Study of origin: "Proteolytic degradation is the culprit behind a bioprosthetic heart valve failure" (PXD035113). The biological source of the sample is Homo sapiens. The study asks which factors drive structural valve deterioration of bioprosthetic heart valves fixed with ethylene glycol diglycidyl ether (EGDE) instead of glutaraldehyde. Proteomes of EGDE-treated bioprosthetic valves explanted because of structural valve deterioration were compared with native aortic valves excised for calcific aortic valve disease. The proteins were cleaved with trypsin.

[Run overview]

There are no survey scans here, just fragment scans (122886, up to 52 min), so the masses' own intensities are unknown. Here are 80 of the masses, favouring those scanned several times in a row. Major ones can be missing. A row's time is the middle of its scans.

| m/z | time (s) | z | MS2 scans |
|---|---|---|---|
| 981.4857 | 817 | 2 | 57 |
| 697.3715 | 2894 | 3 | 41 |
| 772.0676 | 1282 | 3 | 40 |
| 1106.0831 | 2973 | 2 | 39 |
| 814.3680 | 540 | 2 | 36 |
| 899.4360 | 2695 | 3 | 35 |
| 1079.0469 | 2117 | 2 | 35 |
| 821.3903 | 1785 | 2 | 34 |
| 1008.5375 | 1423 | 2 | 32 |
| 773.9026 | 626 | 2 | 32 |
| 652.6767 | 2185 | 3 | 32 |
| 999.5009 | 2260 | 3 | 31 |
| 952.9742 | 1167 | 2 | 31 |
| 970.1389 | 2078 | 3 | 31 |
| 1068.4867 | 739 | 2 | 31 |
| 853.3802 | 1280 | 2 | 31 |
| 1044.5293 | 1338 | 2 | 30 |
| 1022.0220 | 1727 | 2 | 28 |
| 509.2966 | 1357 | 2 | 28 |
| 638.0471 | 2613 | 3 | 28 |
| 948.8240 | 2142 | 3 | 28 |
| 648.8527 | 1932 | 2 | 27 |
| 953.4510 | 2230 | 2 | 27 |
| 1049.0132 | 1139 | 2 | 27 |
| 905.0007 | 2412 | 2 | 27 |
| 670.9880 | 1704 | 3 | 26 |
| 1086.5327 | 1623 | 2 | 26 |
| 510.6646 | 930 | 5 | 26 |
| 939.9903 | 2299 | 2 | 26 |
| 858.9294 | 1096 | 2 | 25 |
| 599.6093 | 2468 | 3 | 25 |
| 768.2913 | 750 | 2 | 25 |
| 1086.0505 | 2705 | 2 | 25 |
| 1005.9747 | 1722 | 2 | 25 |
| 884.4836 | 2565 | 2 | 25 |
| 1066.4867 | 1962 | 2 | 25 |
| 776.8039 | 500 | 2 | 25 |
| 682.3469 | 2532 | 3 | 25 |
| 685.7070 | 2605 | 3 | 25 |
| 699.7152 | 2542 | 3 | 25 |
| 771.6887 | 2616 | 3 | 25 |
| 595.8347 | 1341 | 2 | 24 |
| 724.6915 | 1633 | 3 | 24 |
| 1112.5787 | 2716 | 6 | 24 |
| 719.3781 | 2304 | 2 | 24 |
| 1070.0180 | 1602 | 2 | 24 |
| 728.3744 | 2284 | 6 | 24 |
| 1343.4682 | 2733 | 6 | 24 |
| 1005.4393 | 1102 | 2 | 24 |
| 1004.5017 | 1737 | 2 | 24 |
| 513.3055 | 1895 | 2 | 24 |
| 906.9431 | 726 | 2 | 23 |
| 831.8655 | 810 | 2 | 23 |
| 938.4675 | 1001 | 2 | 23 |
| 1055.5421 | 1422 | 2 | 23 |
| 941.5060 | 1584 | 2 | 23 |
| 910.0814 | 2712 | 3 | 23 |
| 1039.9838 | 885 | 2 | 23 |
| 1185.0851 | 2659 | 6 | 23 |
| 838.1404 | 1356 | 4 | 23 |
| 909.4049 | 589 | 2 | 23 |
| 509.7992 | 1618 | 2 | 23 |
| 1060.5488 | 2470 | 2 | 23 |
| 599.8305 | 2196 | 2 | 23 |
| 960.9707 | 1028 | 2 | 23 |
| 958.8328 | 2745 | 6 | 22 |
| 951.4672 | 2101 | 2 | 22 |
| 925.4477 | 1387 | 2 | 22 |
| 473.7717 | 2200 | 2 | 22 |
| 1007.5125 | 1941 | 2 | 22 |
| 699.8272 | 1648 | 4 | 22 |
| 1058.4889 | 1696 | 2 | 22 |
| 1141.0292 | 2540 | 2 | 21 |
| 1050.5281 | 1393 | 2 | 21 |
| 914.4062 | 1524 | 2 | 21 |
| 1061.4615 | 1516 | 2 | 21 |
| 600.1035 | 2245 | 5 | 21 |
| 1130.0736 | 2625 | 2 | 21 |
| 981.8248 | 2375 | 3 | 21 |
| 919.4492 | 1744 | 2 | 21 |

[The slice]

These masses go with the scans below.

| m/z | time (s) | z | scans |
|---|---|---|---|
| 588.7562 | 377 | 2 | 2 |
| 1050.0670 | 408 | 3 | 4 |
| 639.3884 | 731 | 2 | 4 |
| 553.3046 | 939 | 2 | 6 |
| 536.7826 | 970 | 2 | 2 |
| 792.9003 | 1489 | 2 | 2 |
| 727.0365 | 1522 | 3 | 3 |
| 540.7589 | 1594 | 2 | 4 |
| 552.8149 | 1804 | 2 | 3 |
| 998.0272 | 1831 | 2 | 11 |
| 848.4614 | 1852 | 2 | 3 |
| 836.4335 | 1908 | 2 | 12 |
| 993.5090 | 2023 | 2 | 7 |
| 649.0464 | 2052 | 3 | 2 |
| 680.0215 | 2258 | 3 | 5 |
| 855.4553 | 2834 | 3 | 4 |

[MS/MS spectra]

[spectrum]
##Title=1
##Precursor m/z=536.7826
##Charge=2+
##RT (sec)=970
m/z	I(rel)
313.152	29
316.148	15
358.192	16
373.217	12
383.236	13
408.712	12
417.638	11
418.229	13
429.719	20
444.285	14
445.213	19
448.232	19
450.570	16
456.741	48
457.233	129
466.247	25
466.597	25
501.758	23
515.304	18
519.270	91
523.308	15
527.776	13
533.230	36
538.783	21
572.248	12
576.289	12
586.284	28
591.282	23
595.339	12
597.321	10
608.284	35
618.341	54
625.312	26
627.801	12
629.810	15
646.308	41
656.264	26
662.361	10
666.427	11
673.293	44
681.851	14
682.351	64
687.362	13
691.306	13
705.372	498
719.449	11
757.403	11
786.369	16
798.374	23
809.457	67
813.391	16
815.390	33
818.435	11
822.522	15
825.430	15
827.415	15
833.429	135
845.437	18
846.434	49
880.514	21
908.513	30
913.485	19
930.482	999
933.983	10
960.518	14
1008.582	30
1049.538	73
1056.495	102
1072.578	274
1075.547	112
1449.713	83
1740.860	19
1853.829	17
Leading candidate: AAPQSVC[+57.0215]ALR, 99%
Matched peaks:
int(PQS) 313.152
y8-H2O++ 456.741
y8-NH3++ 457.233
y4 519.270
precursor-H2O++ 527.776
int(PQSVC[+57.0215]) 572.248
y5 618.341
y6-H2O 687.362
y6 705.372
y7 833.429
y8 930.482

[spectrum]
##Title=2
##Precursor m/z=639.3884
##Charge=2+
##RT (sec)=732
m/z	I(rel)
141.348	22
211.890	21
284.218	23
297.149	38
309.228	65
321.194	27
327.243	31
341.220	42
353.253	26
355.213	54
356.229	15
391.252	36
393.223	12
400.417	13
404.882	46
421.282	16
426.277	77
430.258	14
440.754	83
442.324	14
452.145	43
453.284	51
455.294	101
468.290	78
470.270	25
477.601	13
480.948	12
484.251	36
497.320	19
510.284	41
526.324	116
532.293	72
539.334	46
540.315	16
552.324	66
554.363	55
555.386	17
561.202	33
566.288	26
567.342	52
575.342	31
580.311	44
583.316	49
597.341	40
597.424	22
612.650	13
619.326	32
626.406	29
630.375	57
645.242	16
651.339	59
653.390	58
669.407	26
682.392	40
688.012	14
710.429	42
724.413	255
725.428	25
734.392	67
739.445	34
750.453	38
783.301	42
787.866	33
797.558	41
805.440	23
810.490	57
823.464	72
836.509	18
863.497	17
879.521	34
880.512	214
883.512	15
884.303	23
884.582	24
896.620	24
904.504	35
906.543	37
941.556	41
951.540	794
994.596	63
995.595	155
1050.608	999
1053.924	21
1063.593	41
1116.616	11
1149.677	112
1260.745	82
Leading candidate: KVVAGVANALAHK, 99%
Matched peaks:
b3-H2O 309.228
b3 327.243
y3 355.213
int(ALAH) 393.223
y9++ 440.754
b10-H2O++ 453.284
b5 455.294
y4 468.290
y5 539.334
b6 554.363
y12++ 575.342
precursor-H2O++ 630.375
y7 724.413
b8 739.445
b9 810.490
y8 823.464
y9 880.512
b10-NH3 906.543
y10 951.540
b11 994.596
y11 1050.608
y12 1149.677

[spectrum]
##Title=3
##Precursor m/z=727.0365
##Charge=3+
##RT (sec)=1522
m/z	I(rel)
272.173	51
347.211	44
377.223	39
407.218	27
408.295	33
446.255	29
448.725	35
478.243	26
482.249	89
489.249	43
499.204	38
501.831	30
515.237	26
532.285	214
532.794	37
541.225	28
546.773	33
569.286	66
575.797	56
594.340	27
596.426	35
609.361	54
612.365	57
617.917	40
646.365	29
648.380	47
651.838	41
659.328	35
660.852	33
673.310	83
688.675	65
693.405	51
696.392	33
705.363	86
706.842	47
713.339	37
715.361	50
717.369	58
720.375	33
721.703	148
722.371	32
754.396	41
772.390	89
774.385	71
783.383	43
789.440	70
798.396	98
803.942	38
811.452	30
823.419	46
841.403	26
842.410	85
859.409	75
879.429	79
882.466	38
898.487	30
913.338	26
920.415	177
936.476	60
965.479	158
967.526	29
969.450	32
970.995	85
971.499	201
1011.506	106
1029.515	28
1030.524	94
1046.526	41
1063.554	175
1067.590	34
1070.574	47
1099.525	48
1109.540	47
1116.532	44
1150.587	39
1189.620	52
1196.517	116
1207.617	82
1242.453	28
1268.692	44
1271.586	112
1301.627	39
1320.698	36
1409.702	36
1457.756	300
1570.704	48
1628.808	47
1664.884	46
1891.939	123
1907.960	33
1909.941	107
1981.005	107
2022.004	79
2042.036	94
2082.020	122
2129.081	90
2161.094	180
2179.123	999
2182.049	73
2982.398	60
Leading candidate: PTM[+15.9949]VVEWLHDGKPLEAANR, 30%
Matched peaks:
y12-H2O++ 651.838
y12++ 660.852
b6 673.310
b7-H2O 841.403
b7 859.409
y10 1070.574
b9 1109.540
y11-H2O 1189.620
y11 1207.617
y12 1320.698
b12 1409.702
y17 1981.005
y18 2082.020

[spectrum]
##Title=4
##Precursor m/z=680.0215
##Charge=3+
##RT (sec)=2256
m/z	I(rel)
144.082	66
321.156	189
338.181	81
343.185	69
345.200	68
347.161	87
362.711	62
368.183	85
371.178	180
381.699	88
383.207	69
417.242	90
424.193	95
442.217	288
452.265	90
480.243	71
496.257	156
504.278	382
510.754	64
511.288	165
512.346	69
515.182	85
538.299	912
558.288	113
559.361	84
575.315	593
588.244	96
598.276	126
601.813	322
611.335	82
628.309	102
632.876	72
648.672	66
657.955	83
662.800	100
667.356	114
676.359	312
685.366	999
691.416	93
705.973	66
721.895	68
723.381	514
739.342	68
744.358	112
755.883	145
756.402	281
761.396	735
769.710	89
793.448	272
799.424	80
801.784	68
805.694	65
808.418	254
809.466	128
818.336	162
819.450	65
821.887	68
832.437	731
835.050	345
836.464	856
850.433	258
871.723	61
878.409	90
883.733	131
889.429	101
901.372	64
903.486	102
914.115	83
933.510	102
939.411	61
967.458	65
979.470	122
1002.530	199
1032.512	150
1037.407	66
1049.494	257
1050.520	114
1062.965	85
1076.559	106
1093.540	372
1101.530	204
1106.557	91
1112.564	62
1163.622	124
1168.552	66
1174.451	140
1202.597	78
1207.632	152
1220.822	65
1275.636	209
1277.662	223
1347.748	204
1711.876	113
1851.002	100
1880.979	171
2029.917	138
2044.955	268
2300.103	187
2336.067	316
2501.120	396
Leading candidate: [+43.0058]-LAVTTHGLPC[+57.0215]LAWASAQAK, 55%
Matched peaks:
int(LPC[+57.0215]) 371.178
y4 417.242
y5 504.278
b5-H2O 511.288
y6-NH3 558.288
y6 575.315
y11++ 601.813
b7 723.381
y7-NH3 744.358
y7 761.396
y8 832.437
b8 836.464
b9 933.510
b10 1093.540
y11 1202.597
b12 1277.662
y16 1711.876

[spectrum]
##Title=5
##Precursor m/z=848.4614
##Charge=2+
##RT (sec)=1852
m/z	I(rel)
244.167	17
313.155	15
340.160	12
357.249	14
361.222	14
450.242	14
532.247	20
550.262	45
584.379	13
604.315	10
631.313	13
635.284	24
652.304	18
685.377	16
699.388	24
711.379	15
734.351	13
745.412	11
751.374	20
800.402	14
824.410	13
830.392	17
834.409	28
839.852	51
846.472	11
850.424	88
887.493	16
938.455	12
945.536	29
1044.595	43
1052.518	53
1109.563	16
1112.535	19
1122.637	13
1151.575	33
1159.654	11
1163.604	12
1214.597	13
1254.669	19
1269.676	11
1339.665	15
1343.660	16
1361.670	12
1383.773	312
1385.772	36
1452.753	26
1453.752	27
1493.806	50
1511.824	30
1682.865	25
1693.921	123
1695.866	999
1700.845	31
Leading candidate: SPQPQNVVFDVQIPK, 99%
Matched peaks:
y2 244.167
b3 313.155
int(PQN) 340.160
y3 357.249
y5 584.379
b6-NH3 635.284
b6 652.304
b7-NH3 734.351
b7 751.374
y7 846.472
y8 945.536
y9 1044.595
b10 1112.535
y11-NH3 1269.676
b12 1339.665
y12 1383.773
b13 1452.753
b13 iso1 1453.752
y13-H2O 1493.806
y13 1511.824

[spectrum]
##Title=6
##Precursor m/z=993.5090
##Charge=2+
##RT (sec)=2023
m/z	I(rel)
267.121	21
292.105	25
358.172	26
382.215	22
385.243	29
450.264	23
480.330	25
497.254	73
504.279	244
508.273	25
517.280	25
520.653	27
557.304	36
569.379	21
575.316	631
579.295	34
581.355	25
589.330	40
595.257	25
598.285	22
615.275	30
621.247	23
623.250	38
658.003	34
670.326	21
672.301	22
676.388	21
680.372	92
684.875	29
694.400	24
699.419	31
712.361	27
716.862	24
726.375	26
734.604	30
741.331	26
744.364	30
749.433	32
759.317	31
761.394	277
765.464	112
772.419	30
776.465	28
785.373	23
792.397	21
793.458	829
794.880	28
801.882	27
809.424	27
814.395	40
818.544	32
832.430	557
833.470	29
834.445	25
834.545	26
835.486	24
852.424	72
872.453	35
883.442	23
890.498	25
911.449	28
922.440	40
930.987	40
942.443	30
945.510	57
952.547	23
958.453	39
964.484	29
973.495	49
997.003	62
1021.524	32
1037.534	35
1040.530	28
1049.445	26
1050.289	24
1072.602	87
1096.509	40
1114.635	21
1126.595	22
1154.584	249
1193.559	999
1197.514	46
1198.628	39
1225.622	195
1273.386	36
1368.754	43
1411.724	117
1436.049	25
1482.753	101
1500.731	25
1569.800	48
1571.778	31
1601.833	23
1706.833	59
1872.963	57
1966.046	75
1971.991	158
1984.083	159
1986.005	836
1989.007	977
Leading candidate: LAVTTHGLPC[+47.9847]LAWASAQAK, 90%
Matched peaks:
int(ASAQ) 358.172
b4 385.243
y5 504.279
y6-H2O 557.304
y6 575.316
b7 680.372
y7-NH3 744.364
y7 761.394
a8 765.464
y15-H2O++ 792.397
b8 793.458
y8 832.430
b9 890.498
b18-H2O++ 911.449
y9 945.510
y10 1096.509
a11 1126.595
b11 1154.584
y11 1193.559
b12 1225.622
b13 1411.724
b14 1482.753
y14 1500.731
b15 1569.800
precursor 1986.005

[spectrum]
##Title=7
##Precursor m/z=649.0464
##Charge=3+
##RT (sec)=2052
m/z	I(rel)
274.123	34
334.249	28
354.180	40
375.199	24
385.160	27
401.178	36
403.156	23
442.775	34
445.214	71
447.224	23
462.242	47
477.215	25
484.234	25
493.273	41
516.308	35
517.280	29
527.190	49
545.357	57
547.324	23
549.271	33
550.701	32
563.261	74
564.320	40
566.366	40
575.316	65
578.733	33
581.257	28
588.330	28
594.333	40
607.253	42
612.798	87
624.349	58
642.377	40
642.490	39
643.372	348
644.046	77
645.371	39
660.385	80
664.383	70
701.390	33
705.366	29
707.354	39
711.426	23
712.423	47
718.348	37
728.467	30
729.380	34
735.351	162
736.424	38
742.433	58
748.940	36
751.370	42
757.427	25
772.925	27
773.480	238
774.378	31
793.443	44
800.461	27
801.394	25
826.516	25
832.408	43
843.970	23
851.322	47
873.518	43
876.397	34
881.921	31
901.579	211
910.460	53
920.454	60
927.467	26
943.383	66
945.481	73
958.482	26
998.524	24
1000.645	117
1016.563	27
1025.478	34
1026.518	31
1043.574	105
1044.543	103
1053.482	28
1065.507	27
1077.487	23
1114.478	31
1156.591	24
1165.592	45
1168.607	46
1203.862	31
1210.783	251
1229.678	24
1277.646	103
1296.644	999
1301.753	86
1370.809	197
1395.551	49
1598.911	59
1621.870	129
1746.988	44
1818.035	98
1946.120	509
Leading candidate: KAFDIC[+57.0215]PLVKIDTALIK, 99%
Matched peaks:
y8-NH3++ 442.775
b4-NH3 445.214
int(AFDI) 447.224
b4 462.242
y5 545.357
a5 547.324
b5 575.316
y6-H2O 642.377
b11++ 643.372
y6 660.385
a6 707.354
b6 735.351
y7 773.480
b7 832.408
y8 901.579
b8-H2O 927.467
b8 945.481
y9 1000.645
a9 1016.563
b9 1044.543
y11 1210.783
y12 1370.809
y14 1598.911

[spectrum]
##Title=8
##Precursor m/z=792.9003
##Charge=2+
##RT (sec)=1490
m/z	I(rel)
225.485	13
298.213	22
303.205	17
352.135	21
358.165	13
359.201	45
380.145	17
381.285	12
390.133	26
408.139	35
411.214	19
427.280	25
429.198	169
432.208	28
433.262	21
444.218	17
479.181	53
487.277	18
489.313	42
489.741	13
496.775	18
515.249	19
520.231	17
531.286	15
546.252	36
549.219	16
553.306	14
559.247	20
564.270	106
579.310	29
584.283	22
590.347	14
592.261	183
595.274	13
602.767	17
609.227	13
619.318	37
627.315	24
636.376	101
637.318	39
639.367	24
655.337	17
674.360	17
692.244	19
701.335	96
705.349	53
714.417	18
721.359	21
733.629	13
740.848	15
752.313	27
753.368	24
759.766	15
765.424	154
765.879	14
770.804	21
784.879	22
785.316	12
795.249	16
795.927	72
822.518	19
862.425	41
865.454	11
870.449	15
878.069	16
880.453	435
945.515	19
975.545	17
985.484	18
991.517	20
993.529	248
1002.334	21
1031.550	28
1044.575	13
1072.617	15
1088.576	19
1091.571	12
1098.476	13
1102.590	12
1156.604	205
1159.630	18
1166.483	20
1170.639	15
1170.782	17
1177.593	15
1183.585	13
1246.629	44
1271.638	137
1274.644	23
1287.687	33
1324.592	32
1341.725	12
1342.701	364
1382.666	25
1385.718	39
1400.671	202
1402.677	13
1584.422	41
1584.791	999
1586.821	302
Leading candidate: AIEDYIN[+0.9840]EFSVRK, 99%
Matched peaks:
int(EDY) 408.139
b4 429.198
y7-NH3++ 432.208
int(N[+0.9840]EFS) 479.181
y4 489.313
a5 564.270
b5 592.261
y10-H2O++ 627.315
y5 636.376
b6 705.349
y6 765.424
y7 880.453
y8 993.529
y9 1156.604
b10-NH3 1166.483
y10 1271.638
y11-H2O 1382.666
y11 1400.671
precursor 1584.791

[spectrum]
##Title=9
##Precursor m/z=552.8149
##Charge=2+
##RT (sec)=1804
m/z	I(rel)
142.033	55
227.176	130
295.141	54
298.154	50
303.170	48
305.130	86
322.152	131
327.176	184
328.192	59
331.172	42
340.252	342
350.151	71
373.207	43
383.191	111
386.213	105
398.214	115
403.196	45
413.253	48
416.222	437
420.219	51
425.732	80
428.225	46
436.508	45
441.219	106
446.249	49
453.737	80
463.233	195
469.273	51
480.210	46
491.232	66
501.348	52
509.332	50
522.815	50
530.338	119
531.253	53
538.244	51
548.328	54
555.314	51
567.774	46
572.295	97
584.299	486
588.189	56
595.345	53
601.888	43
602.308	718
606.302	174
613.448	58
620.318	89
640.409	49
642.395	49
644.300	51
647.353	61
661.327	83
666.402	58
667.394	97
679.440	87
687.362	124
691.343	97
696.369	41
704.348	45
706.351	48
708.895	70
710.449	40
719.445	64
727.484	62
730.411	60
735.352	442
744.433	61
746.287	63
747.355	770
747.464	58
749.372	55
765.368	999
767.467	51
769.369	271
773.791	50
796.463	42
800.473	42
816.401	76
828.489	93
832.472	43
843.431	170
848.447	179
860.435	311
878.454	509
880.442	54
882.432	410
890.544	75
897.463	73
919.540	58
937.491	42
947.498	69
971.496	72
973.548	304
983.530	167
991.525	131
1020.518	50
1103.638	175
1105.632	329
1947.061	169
Leading candidate: LLIYWAST[-18.0106]R, 50% / LLIYWAS[-18.0106]TR, 35%
Too few site-determining ions to place the modification firmly.
Matched peaks for the first candidate:
b2 227.176
y3-H2O 327.176
y6++ 383.191
y4-H2O 398.214
y4 416.222
int(IYW) 463.233
y5-H2O 584.299
y5 602.308
y6-H2O 747.355
y6 765.368
y7-H2O 860.435
y7 878.454
y8 991.525

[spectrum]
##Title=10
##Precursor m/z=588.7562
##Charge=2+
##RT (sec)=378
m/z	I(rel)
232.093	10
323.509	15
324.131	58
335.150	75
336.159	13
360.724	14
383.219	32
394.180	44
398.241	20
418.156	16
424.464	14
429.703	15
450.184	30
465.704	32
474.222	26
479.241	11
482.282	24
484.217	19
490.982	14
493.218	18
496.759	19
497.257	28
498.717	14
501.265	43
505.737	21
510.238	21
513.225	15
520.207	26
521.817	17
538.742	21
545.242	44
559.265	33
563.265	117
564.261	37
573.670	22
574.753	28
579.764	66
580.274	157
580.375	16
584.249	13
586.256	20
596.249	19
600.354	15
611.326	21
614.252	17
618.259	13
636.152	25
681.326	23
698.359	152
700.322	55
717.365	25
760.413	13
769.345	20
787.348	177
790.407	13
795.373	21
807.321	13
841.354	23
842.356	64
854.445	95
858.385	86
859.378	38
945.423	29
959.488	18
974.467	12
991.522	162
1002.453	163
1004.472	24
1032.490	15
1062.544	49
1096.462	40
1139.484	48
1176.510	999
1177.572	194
Leading candidate: SSGSASHIDC[+57.0215]R, 99%
Matched peaks:
b3 232.093
y2 335.150
y6++ 394.180
y7++ 429.703
y3 450.184
y9-NH3++ 493.218
y10++ 545.242
y4 563.265
a7 586.256
b7-H2O 596.249
b7 614.252
y5 700.322
y6-H2O 769.345
y6 787.348
y7-NH3 841.354
b9 842.356
y7 858.385
y8 945.423
y9 1002.453
precursor 1176.510

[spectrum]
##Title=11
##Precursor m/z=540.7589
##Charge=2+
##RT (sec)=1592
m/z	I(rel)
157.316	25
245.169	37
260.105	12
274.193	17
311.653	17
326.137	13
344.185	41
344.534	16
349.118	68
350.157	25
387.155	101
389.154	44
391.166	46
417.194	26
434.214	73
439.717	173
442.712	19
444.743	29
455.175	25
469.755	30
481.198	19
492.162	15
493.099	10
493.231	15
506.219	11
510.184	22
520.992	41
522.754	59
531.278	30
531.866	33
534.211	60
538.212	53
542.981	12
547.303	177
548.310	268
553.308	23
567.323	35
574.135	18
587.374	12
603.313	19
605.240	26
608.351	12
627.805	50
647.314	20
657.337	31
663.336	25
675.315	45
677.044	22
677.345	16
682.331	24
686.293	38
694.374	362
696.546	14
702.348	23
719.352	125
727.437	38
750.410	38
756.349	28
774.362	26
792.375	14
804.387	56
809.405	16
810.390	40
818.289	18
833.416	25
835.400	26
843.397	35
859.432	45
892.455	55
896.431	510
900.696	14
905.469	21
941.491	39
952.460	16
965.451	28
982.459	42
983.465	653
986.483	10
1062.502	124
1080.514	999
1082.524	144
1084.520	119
Leading candidate: PSSDFLC[+57.0215]VR, 99%
Matched peaks:
b4 387.155
y3-NH3 417.194
y3 434.214
y7-H2O++ 439.717
b5 534.211
y4 547.303
b6 647.314
y5-NH3 677.345
y5 694.374
y6-NH3 792.375
y6 809.405
y7 896.431
y8-H2O 965.451
y8 983.465
precursor 1080.514

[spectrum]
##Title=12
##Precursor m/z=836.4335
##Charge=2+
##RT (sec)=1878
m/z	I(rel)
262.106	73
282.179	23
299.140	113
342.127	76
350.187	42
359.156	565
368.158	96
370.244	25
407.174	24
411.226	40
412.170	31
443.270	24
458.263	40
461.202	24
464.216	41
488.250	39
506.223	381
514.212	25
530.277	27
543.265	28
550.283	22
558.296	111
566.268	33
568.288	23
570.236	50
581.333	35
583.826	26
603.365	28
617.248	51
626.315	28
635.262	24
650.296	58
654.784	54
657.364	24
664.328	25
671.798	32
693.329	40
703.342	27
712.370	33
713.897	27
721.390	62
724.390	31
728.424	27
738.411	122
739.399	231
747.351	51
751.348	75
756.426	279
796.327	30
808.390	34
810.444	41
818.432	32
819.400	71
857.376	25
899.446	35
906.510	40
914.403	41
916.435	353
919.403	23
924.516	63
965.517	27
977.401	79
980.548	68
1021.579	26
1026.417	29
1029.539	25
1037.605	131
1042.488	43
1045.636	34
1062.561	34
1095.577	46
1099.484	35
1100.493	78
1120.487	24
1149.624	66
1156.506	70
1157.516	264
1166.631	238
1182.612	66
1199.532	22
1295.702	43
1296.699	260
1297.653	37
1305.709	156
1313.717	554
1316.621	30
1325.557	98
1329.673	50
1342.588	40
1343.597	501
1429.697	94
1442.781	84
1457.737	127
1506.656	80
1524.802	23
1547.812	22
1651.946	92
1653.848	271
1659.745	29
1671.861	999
Leading candidate: QKISEGLPALEFPNE, 99%
Matched peaks:
y2 262.106
int(LPA) 282.179
y3-NH3 342.127
y3 359.156
b3 370.244
int(PALE) 411.226
int(KISE) 458.263
y4 506.223
int(PALEF) 558.296
b11++ 583.826
y5-H2O 617.248
b6-NH3 626.315
y5 635.262
b12++ 657.364
b7-H2O 738.411
b7-NH3 739.399
b7 756.426
y7 819.400
b9-H2O 906.510
y8 916.435
b9 924.516
y9 1029.539
b10 1037.605
b11-NH3 1149.624
b11 1166.631
b12-H2O 1295.702
b12-NH3 1296.699
b12 1313.717
b14 1524.802
precursor 1671.861

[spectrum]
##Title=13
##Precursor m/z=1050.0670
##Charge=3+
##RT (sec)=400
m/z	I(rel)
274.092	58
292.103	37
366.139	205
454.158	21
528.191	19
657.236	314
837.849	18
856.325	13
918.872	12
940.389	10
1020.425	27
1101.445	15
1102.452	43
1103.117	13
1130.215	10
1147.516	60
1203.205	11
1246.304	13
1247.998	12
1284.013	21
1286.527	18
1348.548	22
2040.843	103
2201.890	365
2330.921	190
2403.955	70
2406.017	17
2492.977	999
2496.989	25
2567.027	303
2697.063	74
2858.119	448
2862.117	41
Leading candidate: none found

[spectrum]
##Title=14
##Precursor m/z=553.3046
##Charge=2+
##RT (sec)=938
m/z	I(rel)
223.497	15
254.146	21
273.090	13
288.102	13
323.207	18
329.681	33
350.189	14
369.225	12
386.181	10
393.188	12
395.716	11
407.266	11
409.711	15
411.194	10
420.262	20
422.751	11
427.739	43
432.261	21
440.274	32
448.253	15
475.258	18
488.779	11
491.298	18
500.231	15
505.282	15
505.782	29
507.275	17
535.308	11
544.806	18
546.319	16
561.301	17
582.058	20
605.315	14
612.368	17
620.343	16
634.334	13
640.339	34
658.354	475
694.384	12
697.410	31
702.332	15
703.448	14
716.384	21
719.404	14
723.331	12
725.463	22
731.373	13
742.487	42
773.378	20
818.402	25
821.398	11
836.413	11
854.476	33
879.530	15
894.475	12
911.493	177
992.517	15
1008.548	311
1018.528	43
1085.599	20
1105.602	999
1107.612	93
Leading candidate: PPGPVPEGSIR, 99%
Matched peaks:
y6++ 329.681
a5 420.262
y8++ 427.739
y4 432.261
b5 448.253
y5 561.301
y6-H2O 640.339
y6 658.354
b8 731.373
b9 818.402
y8 854.476
y9-NH3 894.475
y9 911.493
y10 1008.548
precursor 1105.602

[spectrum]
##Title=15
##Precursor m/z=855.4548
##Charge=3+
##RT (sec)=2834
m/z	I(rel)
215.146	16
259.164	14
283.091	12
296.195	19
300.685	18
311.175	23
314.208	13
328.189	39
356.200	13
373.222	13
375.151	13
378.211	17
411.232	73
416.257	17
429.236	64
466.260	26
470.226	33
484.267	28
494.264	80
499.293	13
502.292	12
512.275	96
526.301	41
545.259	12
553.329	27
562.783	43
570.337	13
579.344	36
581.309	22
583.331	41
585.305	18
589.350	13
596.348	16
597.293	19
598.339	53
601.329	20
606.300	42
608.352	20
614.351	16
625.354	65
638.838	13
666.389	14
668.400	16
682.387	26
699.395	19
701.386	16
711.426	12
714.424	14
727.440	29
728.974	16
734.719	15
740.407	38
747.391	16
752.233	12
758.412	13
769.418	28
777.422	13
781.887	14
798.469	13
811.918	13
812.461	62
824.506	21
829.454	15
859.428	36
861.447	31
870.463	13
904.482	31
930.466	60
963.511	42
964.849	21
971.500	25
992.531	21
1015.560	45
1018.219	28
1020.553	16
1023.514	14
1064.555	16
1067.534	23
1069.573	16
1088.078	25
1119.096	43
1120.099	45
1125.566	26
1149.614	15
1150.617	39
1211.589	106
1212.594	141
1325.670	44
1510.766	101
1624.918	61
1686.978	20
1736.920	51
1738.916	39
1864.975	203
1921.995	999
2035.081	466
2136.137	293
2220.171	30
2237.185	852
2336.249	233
Leading candidate: DLVTTLGGALLWLSGHAGTQAQGAAR, 99%
Matched peaks:
int(LVT-H2O) 296.195
int(LVT) 314.208
b3 328.189
b4 429.236
b5-H2O 512.275
y12++ 562.783
y13-H2O++ 597.293
y13++ 606.300
b6-H2O 625.354
b7-H2O 682.387
y9 859.428
y18++ 904.482
y10 930.466
y11 1067.534
y23++ 1119.096
y13 1211.589
y13 iso1 1212.594
y15 1510.766
y17 1736.920
y19 1864.975
y20 1921.995
y21 2035.081
y22 2136.137
y23-NH3 2220.171
y23 2237.185
y24 2336.249

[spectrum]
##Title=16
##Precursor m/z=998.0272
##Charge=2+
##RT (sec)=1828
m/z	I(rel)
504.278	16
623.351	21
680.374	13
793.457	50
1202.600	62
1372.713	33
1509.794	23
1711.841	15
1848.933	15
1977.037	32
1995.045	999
Against scan 6, this peptide measures about 9.04 Da heavier. Recurring here: scan 6's b7, b8 and y5. Shifted by that mass: scan 6's y11 to 1202.600.
Leading candidate: LAVTTHGLPC[+57.0215]LAWASAQAK, 90%
Matched peaks:
y5 504.278
b6 623.351
b7 680.374
b8 793.457
y11 1202.600
y13 1372.713
b18 1848.933
precursor 1995.045

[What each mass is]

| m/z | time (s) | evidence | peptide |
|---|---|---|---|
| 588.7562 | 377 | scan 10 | SSGSASHIDC[+57.0215]R |
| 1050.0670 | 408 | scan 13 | unlabelled |
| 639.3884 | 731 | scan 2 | KVVAGVANALAHK |
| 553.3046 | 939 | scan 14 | PPGPVPEGSIR |
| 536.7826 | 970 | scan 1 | AAPQSVC[+57.0215]ALR |
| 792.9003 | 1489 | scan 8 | AIEDYIN[+0.9840]EFSVRK |
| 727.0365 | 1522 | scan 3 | PTM[+15.9949]VVEWLHDGKPLEAANR (only a guess) |
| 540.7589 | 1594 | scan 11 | PSSDFLC[+57.0215]VR |
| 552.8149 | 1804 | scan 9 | LLIYWAST[-18.0106]R (site uncertain) |
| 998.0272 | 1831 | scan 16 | LAVTTHGLPC[+57.0215]LAWASAQAK |
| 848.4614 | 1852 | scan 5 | SPQPQNVVFDVQIPK |
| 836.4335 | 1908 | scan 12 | QKISEGLPALEFPNE |
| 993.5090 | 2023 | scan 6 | LAVTTHGLPC[+47.9847]LAWASAQAK |
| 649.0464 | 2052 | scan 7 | KAFDIC[+57.0215]PLVKIDTALIK |
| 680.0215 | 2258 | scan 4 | [+43.0058]-LAVTTHGLPC[+57.0215]LAWASAQAK (uncertain) |
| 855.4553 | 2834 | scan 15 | DLVTTLGGALLWLSGHAGTQAQGAAR |